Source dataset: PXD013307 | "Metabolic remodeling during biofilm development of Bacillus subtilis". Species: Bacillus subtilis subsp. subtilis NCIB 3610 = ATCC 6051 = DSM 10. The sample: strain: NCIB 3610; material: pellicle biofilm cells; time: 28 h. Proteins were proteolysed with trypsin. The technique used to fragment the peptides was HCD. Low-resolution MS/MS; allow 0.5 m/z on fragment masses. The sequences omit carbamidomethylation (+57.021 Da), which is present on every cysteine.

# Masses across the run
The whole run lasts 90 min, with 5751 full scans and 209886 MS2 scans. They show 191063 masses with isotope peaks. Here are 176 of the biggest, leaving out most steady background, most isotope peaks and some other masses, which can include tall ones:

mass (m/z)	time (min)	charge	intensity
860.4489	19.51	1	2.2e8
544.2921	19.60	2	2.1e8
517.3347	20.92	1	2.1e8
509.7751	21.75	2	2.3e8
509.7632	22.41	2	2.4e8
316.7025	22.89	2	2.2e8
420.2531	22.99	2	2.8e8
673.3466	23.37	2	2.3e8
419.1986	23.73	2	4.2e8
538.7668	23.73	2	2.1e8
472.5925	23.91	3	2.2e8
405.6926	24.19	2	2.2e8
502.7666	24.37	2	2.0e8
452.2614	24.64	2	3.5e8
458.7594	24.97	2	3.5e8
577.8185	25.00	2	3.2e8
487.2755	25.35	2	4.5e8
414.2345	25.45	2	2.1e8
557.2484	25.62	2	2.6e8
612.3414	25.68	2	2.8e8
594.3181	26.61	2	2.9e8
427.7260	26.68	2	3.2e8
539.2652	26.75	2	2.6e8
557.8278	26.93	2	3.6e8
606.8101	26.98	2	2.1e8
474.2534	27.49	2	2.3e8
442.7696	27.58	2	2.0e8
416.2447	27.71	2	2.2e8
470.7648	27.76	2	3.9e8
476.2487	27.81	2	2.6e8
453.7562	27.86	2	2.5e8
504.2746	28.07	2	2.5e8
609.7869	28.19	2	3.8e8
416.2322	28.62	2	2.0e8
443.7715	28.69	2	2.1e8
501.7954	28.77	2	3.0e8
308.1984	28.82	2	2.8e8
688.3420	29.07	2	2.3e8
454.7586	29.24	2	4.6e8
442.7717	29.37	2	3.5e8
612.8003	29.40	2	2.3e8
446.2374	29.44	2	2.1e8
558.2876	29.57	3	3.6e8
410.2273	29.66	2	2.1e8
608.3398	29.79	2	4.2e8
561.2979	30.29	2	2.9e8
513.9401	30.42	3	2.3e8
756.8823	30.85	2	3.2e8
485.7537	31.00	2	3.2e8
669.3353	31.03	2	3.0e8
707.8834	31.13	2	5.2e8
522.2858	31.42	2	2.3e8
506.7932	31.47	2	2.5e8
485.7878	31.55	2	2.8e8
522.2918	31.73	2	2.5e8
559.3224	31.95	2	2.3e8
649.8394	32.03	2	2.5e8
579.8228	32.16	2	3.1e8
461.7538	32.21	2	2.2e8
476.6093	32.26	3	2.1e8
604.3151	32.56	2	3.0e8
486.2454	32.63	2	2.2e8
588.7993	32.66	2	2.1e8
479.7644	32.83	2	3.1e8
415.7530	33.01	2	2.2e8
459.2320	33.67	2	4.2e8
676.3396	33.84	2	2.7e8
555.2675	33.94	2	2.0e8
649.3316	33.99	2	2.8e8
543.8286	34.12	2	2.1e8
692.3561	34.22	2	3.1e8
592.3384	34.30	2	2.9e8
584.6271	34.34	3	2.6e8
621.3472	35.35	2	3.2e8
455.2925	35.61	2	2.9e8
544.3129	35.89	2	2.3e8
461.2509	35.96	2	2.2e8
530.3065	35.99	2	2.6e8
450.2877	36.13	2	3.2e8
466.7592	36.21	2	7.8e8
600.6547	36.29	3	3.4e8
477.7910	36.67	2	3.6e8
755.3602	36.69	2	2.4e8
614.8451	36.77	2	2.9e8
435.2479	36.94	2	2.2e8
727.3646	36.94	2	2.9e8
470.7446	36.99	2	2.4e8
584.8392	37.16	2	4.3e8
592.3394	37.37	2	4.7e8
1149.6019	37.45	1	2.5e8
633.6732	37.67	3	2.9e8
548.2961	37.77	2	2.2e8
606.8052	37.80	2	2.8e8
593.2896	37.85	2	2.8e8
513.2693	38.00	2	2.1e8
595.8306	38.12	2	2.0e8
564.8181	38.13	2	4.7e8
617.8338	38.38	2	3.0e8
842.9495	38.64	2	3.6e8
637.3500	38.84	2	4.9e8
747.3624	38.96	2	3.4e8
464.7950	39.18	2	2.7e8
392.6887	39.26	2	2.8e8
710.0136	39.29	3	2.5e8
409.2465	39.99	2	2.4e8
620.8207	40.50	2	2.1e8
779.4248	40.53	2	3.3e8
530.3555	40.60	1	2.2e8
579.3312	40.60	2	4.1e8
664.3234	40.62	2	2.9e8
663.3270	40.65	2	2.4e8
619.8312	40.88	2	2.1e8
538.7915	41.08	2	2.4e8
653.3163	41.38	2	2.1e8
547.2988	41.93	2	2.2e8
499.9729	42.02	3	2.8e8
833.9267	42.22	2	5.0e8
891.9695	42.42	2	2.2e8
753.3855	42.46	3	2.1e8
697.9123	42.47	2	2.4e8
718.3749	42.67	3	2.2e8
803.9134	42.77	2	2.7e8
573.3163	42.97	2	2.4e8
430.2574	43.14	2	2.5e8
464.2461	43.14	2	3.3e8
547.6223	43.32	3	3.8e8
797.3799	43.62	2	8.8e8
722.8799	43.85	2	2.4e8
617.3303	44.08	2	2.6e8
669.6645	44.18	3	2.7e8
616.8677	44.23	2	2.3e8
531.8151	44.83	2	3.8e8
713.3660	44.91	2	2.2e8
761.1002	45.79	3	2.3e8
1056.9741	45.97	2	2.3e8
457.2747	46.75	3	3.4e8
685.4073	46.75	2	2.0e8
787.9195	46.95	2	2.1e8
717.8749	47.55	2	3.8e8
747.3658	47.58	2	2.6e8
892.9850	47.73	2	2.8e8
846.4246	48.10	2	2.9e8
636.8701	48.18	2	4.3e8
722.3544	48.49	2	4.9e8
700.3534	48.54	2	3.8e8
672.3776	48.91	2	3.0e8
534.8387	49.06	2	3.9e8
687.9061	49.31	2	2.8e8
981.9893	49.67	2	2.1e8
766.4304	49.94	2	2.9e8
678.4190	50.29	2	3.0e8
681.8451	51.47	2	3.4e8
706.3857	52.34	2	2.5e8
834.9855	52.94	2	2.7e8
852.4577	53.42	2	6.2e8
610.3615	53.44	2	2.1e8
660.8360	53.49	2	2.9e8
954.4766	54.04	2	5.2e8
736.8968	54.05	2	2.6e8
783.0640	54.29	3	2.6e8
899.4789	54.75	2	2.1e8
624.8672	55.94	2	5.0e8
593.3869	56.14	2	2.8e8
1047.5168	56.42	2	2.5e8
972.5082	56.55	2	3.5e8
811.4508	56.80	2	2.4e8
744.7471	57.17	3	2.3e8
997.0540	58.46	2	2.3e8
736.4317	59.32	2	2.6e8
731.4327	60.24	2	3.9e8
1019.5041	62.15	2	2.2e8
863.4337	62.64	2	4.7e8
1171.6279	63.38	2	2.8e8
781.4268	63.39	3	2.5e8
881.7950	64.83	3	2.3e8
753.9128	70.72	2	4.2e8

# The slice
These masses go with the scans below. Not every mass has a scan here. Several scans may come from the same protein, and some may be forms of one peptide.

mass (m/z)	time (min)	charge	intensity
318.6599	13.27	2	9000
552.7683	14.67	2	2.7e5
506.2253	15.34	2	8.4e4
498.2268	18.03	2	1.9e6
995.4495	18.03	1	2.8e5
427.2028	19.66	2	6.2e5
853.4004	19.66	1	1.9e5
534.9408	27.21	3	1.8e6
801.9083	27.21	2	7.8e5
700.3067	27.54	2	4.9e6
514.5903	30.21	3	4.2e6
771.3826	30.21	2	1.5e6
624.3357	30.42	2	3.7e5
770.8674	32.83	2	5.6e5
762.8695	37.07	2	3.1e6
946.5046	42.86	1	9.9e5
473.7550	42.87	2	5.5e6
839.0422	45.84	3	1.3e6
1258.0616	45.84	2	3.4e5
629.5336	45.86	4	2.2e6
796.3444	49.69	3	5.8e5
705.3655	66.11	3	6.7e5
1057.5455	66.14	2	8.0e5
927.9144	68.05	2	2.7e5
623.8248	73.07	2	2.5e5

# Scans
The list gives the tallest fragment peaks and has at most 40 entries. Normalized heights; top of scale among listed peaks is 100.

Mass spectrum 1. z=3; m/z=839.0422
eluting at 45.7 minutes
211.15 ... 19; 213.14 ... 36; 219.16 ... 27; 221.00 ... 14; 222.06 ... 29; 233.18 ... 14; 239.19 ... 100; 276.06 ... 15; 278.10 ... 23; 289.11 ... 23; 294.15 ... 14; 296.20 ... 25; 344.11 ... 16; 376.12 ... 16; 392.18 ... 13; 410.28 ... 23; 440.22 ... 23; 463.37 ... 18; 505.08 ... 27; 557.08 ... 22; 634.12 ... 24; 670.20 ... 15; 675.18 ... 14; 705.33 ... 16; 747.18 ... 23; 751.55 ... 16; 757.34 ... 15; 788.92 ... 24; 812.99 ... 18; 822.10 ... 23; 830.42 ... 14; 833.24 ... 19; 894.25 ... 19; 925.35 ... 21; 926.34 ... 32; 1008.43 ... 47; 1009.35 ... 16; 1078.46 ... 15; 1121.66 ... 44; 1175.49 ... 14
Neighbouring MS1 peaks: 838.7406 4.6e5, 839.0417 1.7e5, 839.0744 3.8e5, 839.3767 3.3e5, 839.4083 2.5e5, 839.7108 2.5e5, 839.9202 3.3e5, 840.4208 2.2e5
Peaks accounted for: y3 +HRK (440.22); y4^2 +D (278.10); y5 +D (670.20); y18^3 (757.34); b3 +VFP (344.11); a2 (219.16)
Match: VFPDMTYNILDEDEYDDHRK
Estimated confidence: 0.90
Protein: Nucleoside triphosphate/diphosphate phosphatase (ygaC, Q796Z1)

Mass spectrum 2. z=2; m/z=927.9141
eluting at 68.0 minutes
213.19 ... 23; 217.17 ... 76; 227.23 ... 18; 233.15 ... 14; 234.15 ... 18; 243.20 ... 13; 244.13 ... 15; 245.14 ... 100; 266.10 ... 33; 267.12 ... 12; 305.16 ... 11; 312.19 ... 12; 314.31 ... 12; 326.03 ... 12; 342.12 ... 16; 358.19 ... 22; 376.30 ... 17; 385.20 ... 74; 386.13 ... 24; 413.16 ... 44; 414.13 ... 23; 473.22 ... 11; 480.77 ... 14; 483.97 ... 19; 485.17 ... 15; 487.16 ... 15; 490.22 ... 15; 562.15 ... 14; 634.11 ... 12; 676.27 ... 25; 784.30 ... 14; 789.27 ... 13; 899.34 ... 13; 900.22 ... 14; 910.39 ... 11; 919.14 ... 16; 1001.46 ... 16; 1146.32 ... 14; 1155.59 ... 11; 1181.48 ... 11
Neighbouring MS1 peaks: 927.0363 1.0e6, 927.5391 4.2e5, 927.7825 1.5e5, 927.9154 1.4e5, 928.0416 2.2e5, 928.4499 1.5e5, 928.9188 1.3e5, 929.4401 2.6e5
Peaks accounted for: y5 (784.30); y6 +D (899.34); b3 +(pyro)-QGP (266.10); b4 +F (413.16); b5 +A (483.97); a4 (385.20); precursor-18^2 (919.14)
Match: (pyro)-QGPFAPEFVDMWYER
Estimated confidence: 0.85
Protein: Nucleoside triphosphate/diphosphate phosphatase (ygaC, Q796Z1)

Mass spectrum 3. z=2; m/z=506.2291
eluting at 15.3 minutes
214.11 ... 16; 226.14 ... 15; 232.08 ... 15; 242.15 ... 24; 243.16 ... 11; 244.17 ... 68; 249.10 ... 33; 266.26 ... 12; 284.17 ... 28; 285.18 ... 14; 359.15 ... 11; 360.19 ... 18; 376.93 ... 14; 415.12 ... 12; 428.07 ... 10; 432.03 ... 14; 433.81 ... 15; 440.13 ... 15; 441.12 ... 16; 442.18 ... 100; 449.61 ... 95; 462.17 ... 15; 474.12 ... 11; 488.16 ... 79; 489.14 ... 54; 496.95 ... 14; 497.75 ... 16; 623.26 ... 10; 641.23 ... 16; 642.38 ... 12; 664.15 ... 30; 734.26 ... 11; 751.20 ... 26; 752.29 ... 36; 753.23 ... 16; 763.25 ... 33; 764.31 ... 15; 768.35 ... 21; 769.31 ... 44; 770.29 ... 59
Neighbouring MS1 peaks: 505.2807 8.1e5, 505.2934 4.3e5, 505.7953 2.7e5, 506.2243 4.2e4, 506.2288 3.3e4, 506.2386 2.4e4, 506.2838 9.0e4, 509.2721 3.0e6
Peaks accounted for: y2 +GR (232.08); y6 (664.15); y7 +V (763.25); b2 +TM(ox) (249.10); y2-18 (214.11); y7+i (764.31)
Match: TM(ox)VTESDGR
Estimated confidence: 0.80
Protein: Nucleoside triphosphate/diphosphate phosphatase (ygaC, Q796Z1), if the peptide is right

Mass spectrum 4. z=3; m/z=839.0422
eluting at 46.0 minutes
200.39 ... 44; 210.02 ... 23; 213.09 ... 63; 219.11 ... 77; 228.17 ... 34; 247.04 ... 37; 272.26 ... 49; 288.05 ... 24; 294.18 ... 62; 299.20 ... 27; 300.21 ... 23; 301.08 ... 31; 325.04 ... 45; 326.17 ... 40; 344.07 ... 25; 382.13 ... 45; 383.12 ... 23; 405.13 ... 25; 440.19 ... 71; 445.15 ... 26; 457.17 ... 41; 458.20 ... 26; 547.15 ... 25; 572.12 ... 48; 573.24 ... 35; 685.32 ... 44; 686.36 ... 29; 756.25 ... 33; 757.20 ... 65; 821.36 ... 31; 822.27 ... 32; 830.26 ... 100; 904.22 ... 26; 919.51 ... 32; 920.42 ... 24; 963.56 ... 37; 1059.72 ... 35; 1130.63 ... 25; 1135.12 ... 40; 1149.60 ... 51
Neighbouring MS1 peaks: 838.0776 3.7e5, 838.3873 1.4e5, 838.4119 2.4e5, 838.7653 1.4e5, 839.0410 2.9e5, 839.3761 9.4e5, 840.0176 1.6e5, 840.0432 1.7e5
The same precursor as scan 1 and at about the same time. The peaks in common include scan 1's b3, y3 and y18^3.
Peaks accounted for: y3 +HRK (440.19); y15^2 (963.56); y18^2 +PDM (1135.12); y18^3 (757.20); b2 +VF (247.04); b3 +P (344.07); a2 (219.11); y14-18^2 or y14-17^2 (904.22)
Match: VFPDMTYNILDEDEYDDHRK
Estimated confidence: 0.60
Protein: Nucleoside triphosphate/diphosphate phosphatase (ygaC, Q796Z1), if the peptide is right

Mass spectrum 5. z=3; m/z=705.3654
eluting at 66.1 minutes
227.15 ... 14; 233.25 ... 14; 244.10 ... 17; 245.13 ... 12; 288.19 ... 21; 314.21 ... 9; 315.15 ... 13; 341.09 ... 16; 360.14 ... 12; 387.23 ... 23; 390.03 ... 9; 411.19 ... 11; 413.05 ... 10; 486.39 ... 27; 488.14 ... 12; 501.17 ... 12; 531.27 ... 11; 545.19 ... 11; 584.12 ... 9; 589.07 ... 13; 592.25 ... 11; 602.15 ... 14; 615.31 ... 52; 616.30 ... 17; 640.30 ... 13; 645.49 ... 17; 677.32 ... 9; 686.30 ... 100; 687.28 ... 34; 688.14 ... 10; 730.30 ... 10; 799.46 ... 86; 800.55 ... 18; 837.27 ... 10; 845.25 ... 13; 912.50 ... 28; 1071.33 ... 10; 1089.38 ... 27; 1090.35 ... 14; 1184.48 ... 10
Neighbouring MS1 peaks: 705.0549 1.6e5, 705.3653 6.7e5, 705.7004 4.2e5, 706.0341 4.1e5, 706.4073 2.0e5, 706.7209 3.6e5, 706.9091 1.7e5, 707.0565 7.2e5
Peaks accounted for: y2 +LR (288.19); y3 +V (387.23); y4 +V (486.39); y5 +E (615.31); y6 +A (686.30); y7 +L (799.46); y8 +L (912.50); b2 +QD (244.10); b3 +A (315.15); b4 +W (501.17); b5 +T (602.15); b6 +Q (730.30); b7 +D (845.25); b9 +ED (1089.38); b9^2 (545.19); b5-18 (584.12); b9-18 (1071.33); b10-18 (1184.48); y5+i (616.30); y6+i (687.28); y7+i (800.55); b9+i (1090.35)
Match: QDAWTQDEDLLLAEVVLR
Estimated confidence: 0.99
Protein: Sporulation-specific transcriptional regulator GerR (gerR, O34549)

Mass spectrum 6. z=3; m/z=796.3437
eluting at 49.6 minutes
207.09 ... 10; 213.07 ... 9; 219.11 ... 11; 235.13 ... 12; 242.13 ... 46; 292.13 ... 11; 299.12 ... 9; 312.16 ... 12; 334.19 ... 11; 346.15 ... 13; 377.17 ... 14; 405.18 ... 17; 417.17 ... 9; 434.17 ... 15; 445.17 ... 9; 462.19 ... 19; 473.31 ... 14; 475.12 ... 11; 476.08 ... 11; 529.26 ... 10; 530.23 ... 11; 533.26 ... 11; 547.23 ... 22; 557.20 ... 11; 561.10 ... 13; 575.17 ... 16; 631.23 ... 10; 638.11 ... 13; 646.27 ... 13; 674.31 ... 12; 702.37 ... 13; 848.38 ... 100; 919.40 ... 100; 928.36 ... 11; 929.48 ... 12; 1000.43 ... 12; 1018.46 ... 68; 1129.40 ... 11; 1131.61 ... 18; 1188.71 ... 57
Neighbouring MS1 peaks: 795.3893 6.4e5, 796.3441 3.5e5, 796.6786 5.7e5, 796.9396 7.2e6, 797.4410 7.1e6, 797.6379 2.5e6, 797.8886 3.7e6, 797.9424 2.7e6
Peaks accounted for: y2 +HR (312.16); y7^2 (475.12); y13^2 (848.38); b11-18^2 (646.27); a2 (219.11)
Match: VFPDMTYNILDEDEYDDHR
Estimated confidence: 0.60
Protein: Nucleoside triphosphate/diphosphate phosphatase (ygaC, Q796Z1), if the peptide is right

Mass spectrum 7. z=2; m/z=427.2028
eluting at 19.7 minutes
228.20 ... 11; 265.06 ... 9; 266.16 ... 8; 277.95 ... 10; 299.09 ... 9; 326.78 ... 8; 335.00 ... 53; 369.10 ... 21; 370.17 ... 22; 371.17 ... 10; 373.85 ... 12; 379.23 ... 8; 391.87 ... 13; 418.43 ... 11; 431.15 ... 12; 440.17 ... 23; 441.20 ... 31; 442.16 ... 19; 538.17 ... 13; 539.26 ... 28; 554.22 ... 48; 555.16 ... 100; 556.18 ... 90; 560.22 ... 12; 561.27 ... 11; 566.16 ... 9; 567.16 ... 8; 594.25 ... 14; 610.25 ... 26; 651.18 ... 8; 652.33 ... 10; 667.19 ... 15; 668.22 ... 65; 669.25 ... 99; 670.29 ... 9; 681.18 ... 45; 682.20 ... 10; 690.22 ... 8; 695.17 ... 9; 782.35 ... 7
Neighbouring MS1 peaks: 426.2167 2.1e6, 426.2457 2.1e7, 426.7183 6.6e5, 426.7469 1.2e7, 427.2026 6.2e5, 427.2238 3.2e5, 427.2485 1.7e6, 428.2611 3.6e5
Peaks accounted for: y3 +GFR (379.23); y4 +C (539.26); y5 +A (610.25); y6 +A (681.18); precursor-18^2 (418.43); y6+i (682.20)
Match: TAAACGFR
Estimated confidence: 0.85
Protein: Sporulation-specific transcriptional regulator GerR (gerR, O34549)

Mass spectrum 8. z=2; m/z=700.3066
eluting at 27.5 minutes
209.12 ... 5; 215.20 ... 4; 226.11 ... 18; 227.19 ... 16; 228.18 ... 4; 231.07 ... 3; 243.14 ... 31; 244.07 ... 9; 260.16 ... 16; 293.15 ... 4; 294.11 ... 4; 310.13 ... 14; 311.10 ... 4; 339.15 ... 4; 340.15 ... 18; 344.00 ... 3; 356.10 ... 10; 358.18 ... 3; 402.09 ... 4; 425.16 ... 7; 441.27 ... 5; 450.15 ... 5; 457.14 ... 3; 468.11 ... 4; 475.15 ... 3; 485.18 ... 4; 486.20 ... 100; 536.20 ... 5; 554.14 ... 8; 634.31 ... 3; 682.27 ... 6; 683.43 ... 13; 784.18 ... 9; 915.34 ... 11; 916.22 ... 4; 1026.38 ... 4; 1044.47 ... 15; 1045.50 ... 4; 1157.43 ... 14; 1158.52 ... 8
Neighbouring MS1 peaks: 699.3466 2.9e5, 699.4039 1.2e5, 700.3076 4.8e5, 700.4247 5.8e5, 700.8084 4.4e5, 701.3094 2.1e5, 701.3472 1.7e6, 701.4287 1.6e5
Peaks accounted for: y2 +YK (310.13); y3 +D (425.16); y4 +E (554.14); y5 +E (683.43); y6 +T (784.18); y7 +M (915.34); y8 +E (1044.47); y9 +L (1157.43); b2 +NQ (243.14); b3 +L (356.10); b4 +E (485.18); y2-17 (293.15); y4-18 (536.20); y8-18 (1026.38); b2-17 (226.11); b3-17 (339.15); b4-17 (468.11); a2 (215.20); a4 (457.14); y7+i (916.22); y8+i (1045.50); y9+i (1158.52)
Match: NQLEMTEEDYK
Estimated confidence: 0.99
Protein: Sporulation-specific transcriptional regulator GerR (gerR, O34549)

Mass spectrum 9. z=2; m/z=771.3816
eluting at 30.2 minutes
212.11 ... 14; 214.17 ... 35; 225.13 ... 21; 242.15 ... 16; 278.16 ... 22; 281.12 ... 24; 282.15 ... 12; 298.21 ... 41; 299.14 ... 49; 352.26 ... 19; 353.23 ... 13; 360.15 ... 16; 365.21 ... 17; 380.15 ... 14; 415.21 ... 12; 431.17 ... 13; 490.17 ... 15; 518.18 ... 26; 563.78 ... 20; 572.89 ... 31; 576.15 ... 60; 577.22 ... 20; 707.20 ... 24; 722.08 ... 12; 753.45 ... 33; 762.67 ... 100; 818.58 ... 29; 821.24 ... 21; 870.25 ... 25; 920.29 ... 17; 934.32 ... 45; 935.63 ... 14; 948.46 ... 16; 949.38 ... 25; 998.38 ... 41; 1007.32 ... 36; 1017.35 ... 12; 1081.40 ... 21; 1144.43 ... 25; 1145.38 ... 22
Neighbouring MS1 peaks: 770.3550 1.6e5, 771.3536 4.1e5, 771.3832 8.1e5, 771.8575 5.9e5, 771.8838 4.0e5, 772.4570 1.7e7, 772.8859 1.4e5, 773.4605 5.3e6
Peaks accounted for: y2 +MK (278.16); y3 +S (365.21); y5 +PN (576.15); y6 +M (707.20); y7 +N (821.24); y8 +V (920.29); y9 +S (1007.32); y10 +H (1144.43); y10^2 (572.89); b2 +QI (242.15); b3 +G (299.14); y10-18^2 (563.78); b2-17 (225.13); b3-18 (281.12); b4-18 (380.15); b5-17 (518.18); b9-18 (948.46); b9-17 (949.38); a2 (214.17); precursor-18^2 (762.67); y5+i (577.22); y10+i (1145.38)
Match: QIGVHSVNMPNSMK
Estimated confidence: 0.99
Protein: Sporulation-specific transcriptional regulator GerR (gerR, O34549)

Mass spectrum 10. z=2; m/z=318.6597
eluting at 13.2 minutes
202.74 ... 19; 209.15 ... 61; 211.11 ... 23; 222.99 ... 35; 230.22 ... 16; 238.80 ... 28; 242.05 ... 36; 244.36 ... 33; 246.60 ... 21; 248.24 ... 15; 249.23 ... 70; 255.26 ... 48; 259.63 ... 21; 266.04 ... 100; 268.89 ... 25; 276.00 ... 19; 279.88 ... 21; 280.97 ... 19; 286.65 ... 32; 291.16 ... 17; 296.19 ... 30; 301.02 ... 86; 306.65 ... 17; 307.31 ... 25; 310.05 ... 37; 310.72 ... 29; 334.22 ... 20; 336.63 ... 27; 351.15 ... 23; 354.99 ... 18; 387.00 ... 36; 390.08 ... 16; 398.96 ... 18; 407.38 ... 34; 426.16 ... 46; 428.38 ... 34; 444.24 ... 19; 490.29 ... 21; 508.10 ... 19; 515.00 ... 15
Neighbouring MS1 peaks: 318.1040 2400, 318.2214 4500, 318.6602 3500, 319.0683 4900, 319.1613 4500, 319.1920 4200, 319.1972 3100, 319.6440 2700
Peaks accounted for: -
Match: unidentified

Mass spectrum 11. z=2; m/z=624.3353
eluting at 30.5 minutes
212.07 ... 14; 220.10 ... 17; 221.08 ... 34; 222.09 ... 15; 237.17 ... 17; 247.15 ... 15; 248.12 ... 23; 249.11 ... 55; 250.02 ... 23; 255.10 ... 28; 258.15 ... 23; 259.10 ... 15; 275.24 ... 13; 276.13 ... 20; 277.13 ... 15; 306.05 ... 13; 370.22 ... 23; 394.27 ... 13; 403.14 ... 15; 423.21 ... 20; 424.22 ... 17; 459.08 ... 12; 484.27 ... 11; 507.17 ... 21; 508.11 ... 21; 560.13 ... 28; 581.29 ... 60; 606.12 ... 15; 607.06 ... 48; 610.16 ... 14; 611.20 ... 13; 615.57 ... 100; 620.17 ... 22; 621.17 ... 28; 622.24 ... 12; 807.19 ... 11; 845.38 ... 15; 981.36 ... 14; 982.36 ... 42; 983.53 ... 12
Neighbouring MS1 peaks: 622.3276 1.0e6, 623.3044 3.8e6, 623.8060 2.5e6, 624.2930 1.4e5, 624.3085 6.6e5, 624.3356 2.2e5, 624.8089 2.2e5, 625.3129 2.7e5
Peaks accounted for: y8 (845.38); y8^2 (423.21); b3 +(pyro)-QYQ (403.14); a2 (247.15); b2-17 or y2-17 (258.15); y2 or b2 (275.24); precursor-18^2 (615.57)
Match: (pyro)-QYQSGIELAKK
Estimated confidence: 0.90
Protein: Sporulation-specific transcriptional regulator GerR (gerR, O34549)

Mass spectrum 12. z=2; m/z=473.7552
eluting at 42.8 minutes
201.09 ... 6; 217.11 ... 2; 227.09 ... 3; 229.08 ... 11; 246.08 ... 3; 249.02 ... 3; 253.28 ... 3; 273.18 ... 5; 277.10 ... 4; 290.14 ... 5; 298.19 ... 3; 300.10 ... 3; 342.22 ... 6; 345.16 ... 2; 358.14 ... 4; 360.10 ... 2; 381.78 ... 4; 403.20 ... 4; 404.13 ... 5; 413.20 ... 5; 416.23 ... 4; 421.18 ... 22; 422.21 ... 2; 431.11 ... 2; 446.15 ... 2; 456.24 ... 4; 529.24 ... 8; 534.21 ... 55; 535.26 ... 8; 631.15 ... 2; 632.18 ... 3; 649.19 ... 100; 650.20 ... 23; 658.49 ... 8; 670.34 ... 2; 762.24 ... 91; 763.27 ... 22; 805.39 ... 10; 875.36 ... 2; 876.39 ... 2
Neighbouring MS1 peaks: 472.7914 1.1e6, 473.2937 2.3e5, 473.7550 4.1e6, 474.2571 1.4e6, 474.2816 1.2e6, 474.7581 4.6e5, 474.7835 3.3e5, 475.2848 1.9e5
Peaks accounted for: y2 +DR (290.14); y3 +M (421.18); y4 +I (534.21); y5 +D (649.19); y6 +I (762.24); y6^2 (381.78); y7 +L (875.36); b3 +ALI (298.19); b4 +D (413.20); y2-17 (273.18); y3-18 (403.20); y3-17 (404.13); y5-17 (632.18); y3+i (422.21); y4+i (535.26); y5+i (650.20); y6+i (763.27)
Match: ALIDIMDR
Estimated confidence: 0.99
Protein: Sporulation-specific transcriptional regulator GerR (gerR, O34549)

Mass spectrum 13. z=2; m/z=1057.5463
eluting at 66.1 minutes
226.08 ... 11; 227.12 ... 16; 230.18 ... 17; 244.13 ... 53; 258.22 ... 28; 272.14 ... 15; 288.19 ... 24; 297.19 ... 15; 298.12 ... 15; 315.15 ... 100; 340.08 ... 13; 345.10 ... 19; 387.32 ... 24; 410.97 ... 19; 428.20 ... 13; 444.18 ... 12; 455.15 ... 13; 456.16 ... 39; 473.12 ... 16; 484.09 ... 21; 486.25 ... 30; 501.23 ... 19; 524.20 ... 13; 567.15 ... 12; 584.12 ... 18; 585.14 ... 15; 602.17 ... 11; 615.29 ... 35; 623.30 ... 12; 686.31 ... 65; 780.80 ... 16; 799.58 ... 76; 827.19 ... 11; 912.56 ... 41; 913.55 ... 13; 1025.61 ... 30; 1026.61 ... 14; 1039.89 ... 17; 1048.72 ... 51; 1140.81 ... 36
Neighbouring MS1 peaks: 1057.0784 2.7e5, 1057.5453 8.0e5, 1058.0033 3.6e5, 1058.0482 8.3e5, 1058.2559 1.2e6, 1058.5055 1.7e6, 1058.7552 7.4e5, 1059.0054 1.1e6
The same neutral mass as scan 5, in a different charge state and at about the same time. Recurring here: that scan's b5, y2, y3, y4, y5, y6, y7 and y8.
Peaks accounted for: y2 +LR (288.19); y3 +V (387.32); y4 +V (486.25); y5 +E (615.29); y6 +A (686.31); y7 +L (799.58); y8 +L (912.56); y9 +L (1025.61); y10 +D (1140.81); b2 +QD (244.13); b3 +A (315.15); b4 +W (501.23); b5 +T (602.17); b2-18 (226.08); b2-17 (227.12); b3-18 (297.19); b3-17 (298.12); b4-17 (484.09); b5-18 (584.12); b7-18 (827.19); a4 (473.12); precursor-18^2 (1048.72); y8+i (913.55); y9+i (1026.61)
Match: QDAWTQDEDLLLAEVVLR
Estimated confidence: 0.99
Protein: Sporulation-specific transcriptional regulator GerR (gerR, O34549)

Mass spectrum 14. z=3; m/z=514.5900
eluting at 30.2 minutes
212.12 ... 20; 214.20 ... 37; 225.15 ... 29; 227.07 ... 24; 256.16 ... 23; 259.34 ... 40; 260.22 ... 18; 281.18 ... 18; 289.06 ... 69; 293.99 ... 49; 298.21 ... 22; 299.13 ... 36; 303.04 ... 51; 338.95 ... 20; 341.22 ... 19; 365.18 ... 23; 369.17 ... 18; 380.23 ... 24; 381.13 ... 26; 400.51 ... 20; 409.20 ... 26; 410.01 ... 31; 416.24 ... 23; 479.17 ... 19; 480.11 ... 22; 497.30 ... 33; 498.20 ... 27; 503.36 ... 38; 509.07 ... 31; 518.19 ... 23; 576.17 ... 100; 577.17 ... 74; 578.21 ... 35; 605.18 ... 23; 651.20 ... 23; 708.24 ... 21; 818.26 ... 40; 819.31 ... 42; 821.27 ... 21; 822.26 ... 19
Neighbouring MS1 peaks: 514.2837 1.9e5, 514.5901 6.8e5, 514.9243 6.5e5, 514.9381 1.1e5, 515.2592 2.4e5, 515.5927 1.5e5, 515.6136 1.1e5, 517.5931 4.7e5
The same neutral mass as scan 9, in a different charge state and at about the same time. Shared peaks include scan 9's b3, y3, y5 and y7.
Peaks accounted for: y3 +SMK (365.18); y4 +N (479.17); y5 +P (576.17); y7 +NM (821.27); y12^2 (651.20); b3 +QIG (299.13); b2-17 (225.15); b3-18 (281.18); b4-18 (380.23); b4-17 (381.13); b5-17 (518.19); a2 (214.20); b8-18^2 or y11-18^3 (409.20)
Match: QIGVHSVNMPNSMK
Estimated confidence: 0.90
Protein: Sporulation-specific transcriptional regulator GerR (gerR, O34549)

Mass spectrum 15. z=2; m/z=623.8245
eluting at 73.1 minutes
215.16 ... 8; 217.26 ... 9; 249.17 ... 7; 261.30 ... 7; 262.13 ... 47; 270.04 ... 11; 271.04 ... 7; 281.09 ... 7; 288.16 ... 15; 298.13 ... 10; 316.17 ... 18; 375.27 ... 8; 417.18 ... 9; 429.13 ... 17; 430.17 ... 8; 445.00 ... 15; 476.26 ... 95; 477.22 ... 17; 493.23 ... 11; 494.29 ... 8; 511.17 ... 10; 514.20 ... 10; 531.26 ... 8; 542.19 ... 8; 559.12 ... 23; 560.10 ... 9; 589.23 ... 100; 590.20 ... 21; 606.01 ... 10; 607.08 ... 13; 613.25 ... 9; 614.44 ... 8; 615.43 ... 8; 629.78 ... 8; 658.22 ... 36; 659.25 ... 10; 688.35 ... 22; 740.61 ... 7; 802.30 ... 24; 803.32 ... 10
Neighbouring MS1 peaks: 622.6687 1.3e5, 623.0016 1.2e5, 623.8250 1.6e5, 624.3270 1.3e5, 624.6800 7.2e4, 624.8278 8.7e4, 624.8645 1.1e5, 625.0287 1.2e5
Peaks accounted for: y2 +LR (288.16); y4 +GM (476.26); y5 +I (589.23); y6 +V (688.35); y7 +N (802.30); b2 +(pyro)-QW (298.13); b3 +F (445.00); b4 +N (559.12); b5 +V (658.22); b2-17 (281.09); b4-17 (542.19); a3 (417.18); a4 (531.26); a2 or y2-18 (270.04); y4+i (477.22); b4+i (560.10); y5+i (590.20); b5+i (659.25); y7+i (803.32)
Match: (pyro)-QWFNVIGMLR
Estimated confidence: 0.99
Protein: Nucleoside triphosphate/diphosphate phosphatase (ygaC, Q796Z1)

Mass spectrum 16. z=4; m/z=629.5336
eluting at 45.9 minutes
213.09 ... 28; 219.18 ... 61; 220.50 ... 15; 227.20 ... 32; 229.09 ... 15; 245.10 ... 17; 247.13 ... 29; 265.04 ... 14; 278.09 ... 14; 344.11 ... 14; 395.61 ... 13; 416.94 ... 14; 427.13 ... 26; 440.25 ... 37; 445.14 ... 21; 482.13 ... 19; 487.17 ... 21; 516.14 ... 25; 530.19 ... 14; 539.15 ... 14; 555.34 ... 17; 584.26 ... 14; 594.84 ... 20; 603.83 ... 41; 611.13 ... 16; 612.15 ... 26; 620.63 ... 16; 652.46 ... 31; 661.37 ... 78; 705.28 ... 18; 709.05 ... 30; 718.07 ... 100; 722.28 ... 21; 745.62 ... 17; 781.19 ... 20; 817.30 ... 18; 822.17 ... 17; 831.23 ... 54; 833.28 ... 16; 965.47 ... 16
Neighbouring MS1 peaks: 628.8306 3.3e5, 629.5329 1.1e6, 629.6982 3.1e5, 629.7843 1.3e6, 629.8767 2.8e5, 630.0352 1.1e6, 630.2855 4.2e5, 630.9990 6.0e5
Peaks accounted for: y3 +HRK (440.25); y4 +D (555.34); y6 +YD (833.28); y9^2 +EDE (603.83); y10^2 +D (661.37); y11^2 +L (718.07); y13^2 +NI (831.23); b2 +VF (247.13); b3 +P (344.11); b2-18 (229.09); a2 (219.18); y10-18^2 or y5-18 (652.46)
Match: VFPDMTYNILDEDEYDDHRK
Estimated confidence: 0.99
Protein: Nucleoside triphosphate/diphosphate phosphatase (ygaC, Q796Z1)

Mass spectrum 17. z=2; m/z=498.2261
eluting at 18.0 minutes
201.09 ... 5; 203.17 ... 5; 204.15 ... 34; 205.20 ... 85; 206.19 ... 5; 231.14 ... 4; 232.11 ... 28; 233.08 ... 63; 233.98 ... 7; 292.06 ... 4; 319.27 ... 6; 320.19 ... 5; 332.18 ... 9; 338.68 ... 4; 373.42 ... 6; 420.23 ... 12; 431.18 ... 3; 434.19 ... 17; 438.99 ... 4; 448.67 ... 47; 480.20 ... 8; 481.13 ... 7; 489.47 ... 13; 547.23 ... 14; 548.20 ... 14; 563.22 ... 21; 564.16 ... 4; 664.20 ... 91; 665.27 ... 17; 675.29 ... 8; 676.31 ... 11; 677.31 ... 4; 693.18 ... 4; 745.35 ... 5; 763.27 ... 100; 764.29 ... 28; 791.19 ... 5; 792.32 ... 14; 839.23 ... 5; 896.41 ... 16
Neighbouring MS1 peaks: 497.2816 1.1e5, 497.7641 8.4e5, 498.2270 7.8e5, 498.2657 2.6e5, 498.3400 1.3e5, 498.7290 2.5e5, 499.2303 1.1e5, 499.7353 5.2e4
Peaks accounted for: y2 +GR (232.11); y4 +SD (434.19); y5 +E (563.22); y6 +T (664.20); y7 +V (763.27); b2 +TM (233.08); b3 +V (332.18); b7 (764.29); y7-18 (745.35); a2 (205.20); precursor-18^2 (489.47); y5+i (564.16); y6+i (665.27)
Match: TMVTESDGR
Estimated confidence: 0.99
Protein: Nucleoside triphosphate/diphosphate phosphatase (ygaC, Q796Z1)

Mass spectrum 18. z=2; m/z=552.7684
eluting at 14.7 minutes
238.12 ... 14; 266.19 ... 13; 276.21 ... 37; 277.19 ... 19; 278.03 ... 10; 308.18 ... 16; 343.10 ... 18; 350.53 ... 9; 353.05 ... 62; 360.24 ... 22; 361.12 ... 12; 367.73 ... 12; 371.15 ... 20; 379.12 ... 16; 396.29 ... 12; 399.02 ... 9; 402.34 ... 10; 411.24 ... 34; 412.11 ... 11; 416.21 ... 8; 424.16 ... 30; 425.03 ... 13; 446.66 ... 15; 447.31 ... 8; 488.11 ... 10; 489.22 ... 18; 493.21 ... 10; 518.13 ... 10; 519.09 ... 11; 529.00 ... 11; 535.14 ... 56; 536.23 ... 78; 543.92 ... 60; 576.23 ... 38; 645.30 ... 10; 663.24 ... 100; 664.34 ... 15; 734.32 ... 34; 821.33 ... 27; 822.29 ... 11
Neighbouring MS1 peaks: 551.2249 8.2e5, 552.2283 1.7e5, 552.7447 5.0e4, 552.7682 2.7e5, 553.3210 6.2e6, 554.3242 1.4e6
Peaks accounted for: y3 +GKR (360.24); y4 +E (489.22); y5 +S (576.23); y6 +S (663.24); y7 +A (734.32); y7^2 (367.73); y8 +S (821.33); y8^2 (411.24); y9^2 +A (446.66); b4 (371.15); y6-18 (645.30); b4-18 (353.05); b5-18 (424.16); a4 (343.10); precursor-18^2 (543.92); y6+i (664.34); y8+i (822.29)
Match: (pyro)-QTASASSEGKR
Estimated confidence: 0.99
Protein: Sporulation-specific transcriptional regulator GerR (gerR, O34549)

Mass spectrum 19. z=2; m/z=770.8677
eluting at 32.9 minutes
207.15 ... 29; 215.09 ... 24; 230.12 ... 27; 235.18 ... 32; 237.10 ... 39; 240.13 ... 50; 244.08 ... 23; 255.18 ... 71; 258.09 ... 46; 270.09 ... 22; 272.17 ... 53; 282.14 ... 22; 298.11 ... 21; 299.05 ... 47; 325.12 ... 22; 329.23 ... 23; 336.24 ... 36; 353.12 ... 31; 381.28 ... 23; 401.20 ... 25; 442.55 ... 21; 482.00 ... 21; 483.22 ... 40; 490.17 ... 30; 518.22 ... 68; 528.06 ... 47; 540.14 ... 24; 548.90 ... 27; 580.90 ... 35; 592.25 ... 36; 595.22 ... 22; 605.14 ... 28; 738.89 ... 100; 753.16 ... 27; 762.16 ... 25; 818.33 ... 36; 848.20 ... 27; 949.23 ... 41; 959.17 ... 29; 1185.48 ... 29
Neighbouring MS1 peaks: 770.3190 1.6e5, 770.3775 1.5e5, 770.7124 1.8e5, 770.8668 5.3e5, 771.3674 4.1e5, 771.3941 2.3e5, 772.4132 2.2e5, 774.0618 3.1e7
Peaks accounted for: y5 (592.25); b3 +(pyro)-QIG (282.14); b5 +VH (518.22); b6 +S (605.14); b8 +VN (818.33); b2-18 (207.15); a5 (490.17); a4 or b7^2 (353.12); b4 or y3 (381.28); y10^2 or b11^2 (580.90)
Match: (pyro)-QIGVHSVNMPNSM(ox)K
Estimated confidence: 0.95
Protein: Sporulation-specific transcriptional regulator GerR (gerR, O34549)

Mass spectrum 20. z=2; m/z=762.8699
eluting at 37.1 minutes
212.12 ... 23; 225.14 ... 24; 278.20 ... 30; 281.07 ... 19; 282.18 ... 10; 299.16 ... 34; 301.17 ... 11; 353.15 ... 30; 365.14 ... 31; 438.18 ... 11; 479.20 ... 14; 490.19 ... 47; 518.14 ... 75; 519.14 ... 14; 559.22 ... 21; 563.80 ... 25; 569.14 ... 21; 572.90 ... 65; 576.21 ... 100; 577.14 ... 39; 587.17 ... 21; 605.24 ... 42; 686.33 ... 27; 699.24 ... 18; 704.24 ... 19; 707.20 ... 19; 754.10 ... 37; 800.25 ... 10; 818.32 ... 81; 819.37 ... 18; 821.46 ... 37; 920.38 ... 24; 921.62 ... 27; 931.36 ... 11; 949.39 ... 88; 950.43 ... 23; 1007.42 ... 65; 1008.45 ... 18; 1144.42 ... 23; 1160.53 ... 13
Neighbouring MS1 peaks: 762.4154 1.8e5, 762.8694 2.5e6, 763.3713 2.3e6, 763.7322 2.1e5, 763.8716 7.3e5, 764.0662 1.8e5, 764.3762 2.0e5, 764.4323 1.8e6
Relative to scan 19, this peptide measures about 16.00 Da lighter. Recurring here: that scan's b5, b6 and b8. Moved by the same mass: that scan's y5 to 576.21.
Peaks accounted for: y2 +MK (278.20); y3 +S (365.14); y4 +N (479.20); y5 +P (576.21); y6 +M (707.20); y7 +N (821.46); y8 +V (920.38); y9 +S (1007.42); y10 +H (1144.42); y10^2 (572.90); b2 +(pyro)-QI (225.14); b5 +GVH (518.14); b6 +S (605.24); b7 +V (704.24); b8 +N (818.32); b9 +M (949.39); b11 +PN (1160.53); y5-17 (559.22); y10-18^2 (563.80); b6-18 (587.17); b7-18 (686.33); b9-18 (931.36); a5 (490.19); a4 or b7^2 (353.15); precursor-18^2 (754.10); b5+i (519.14); y5+i (577.14); b8+i (819.37); b9+i (950.43); y9+i (1008.45)
Match: (pyro)-QIGVHSVNMPNSMK
Estimated confidence: 0.99
Protein: Sporulation-specific transcriptional regulator GerR (gerR, O34549)

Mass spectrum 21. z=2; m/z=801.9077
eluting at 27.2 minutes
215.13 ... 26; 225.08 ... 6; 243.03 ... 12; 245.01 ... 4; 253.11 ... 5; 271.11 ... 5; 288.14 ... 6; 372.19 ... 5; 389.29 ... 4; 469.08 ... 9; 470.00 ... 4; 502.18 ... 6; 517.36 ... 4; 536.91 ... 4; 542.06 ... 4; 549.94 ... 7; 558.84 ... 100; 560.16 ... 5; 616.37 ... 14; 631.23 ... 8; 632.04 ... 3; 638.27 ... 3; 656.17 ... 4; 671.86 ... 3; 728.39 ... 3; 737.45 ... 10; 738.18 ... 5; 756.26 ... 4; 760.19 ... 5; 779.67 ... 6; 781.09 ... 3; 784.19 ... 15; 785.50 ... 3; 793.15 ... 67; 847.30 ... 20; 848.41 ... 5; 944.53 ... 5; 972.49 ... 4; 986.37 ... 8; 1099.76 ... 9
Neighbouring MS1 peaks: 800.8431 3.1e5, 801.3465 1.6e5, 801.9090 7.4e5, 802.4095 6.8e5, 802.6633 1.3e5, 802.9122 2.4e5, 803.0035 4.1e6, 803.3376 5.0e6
Peaks accounted for: y2 +LR (288.14); y3 +T (389.29); y4 +Q (517.36); y5 +N (631.23); y7 +SE (847.30); y8^2 +R (502.18); y9^2 +L (558.84); y10^2 +D (616.37); y12^2 +LE (737.45); b2 +EL (243.03); b6 (756.26); b8 +SE (972.49); y2-17 (271.11); y8-17 (986.37); b2-18 (225.08); b4-18 (469.08); b6-18 (738.18); a2 (215.13); precursor-18^2 (793.15); b4-18+i (470.00); y5+i (632.04); y7+i (848.41)
Match: ELEDLRSENQTLR
Estimated confidence: 0.99
Protein: Sporulation-specific transcriptional regulator GerR (gerR, O34549)

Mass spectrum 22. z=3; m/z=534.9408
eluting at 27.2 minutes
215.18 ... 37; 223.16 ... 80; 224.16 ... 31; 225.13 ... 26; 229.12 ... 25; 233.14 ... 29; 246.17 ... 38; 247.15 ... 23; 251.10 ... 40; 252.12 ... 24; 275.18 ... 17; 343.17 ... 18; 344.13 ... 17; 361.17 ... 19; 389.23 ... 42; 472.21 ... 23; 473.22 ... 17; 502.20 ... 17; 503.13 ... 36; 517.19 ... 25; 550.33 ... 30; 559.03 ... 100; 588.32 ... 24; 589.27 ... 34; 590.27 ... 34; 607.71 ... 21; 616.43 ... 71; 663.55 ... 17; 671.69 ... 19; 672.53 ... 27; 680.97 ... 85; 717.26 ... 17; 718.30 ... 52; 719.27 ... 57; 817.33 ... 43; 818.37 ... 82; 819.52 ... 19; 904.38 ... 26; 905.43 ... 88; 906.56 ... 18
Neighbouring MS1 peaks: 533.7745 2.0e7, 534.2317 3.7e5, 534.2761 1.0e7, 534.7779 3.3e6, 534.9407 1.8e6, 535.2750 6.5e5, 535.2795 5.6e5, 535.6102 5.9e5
The same neutral mass as scan 21, at another charge and at about the same time. Recurring here: that scan's y3, y4, y8^2, y9^2 and y10^2.
Peaks accounted for: y3 +TLR (389.23); y4 +Q (517.19); y8^2 (502.20); y9^2 +L (559.03); y10^2 +D (616.43); y11^2 +E (680.97); a2 (215.18)
Match: ELEDLRSENQTLR
Estimated confidence: 0.99
Protein: Sporulation-specific transcriptional regulator GerR (gerR, O34549)

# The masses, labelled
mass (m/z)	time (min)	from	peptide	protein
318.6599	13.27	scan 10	unknown	-
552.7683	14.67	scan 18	(pyro)-QTASASSEGKR	gerR
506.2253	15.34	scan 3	TM(ox)VTESDGR (uncertain)	ygaC, if the peptide is right
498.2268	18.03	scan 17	TMVTESDGR	ygaC
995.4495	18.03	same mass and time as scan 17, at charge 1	TMVTESDGR	ygaC
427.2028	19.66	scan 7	TAAACGFR	gerR
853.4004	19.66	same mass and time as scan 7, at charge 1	TAAACGFR	gerR
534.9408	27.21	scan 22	ELEDLRSENQTLR	gerR
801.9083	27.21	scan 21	ELEDLRSENQTLR	gerR
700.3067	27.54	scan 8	NQLEMTEEDYK	gerR
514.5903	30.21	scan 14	QIGVHSVNMPNSMK	gerR
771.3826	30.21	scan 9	QIGVHSVNMPNSMK	gerR
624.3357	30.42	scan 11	(pyro)-QYQSGIELAKK	gerR
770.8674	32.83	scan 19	(pyro)-QIGVHSVNMPNSM(ox)K	gerR
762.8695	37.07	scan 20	(pyro)-QIGVHSVNMPNSMK	gerR
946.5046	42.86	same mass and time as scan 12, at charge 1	ALIDIMDR	gerR
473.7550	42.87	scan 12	ALIDIMDR	gerR
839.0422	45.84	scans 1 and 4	VFPDMTYNILDEDEYDDHRK	ygaC
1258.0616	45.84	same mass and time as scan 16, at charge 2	VFPDMTYNILDEDEYDDHRK	ygaC
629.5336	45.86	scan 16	VFPDMTYNILDEDEYDDHRK	ygaC
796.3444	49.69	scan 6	VFPDMTYNILDEDEYDDHR (uncertain)	ygaC, if the peptide is right
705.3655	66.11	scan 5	QDAWTQDEDLLLAEVVLR	gerR
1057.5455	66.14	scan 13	QDAWTQDEDLLLAEVVLR	gerR
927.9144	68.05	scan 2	(pyro)-QGPFAPEFVDMWYER	ygaC
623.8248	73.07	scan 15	(pyro)-QWFNVIGMLR	ygaC

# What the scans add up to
- Scans 1, 2, 15, 16 and 17: 4 peptides of Nucleoside triphosphate/diphosphate phosphatase (ygaC, Q796Z1). These scans cover residues 45-53, 69-78, 110-129 and 156-170 of its 176 residues. Scans 3, 4 and 6 may belong here too.
- Scans 5, 7, 8, 9, 11, 12, 13, 14, 18, 19, 20, 21 and 22: 8 peptides of Sporulation-specific transcriptional regulator GerR (gerR, O34549). These scans cover residues 6-23, 45-52, 60-70, 78-102 and 142-173 of its 193 residues.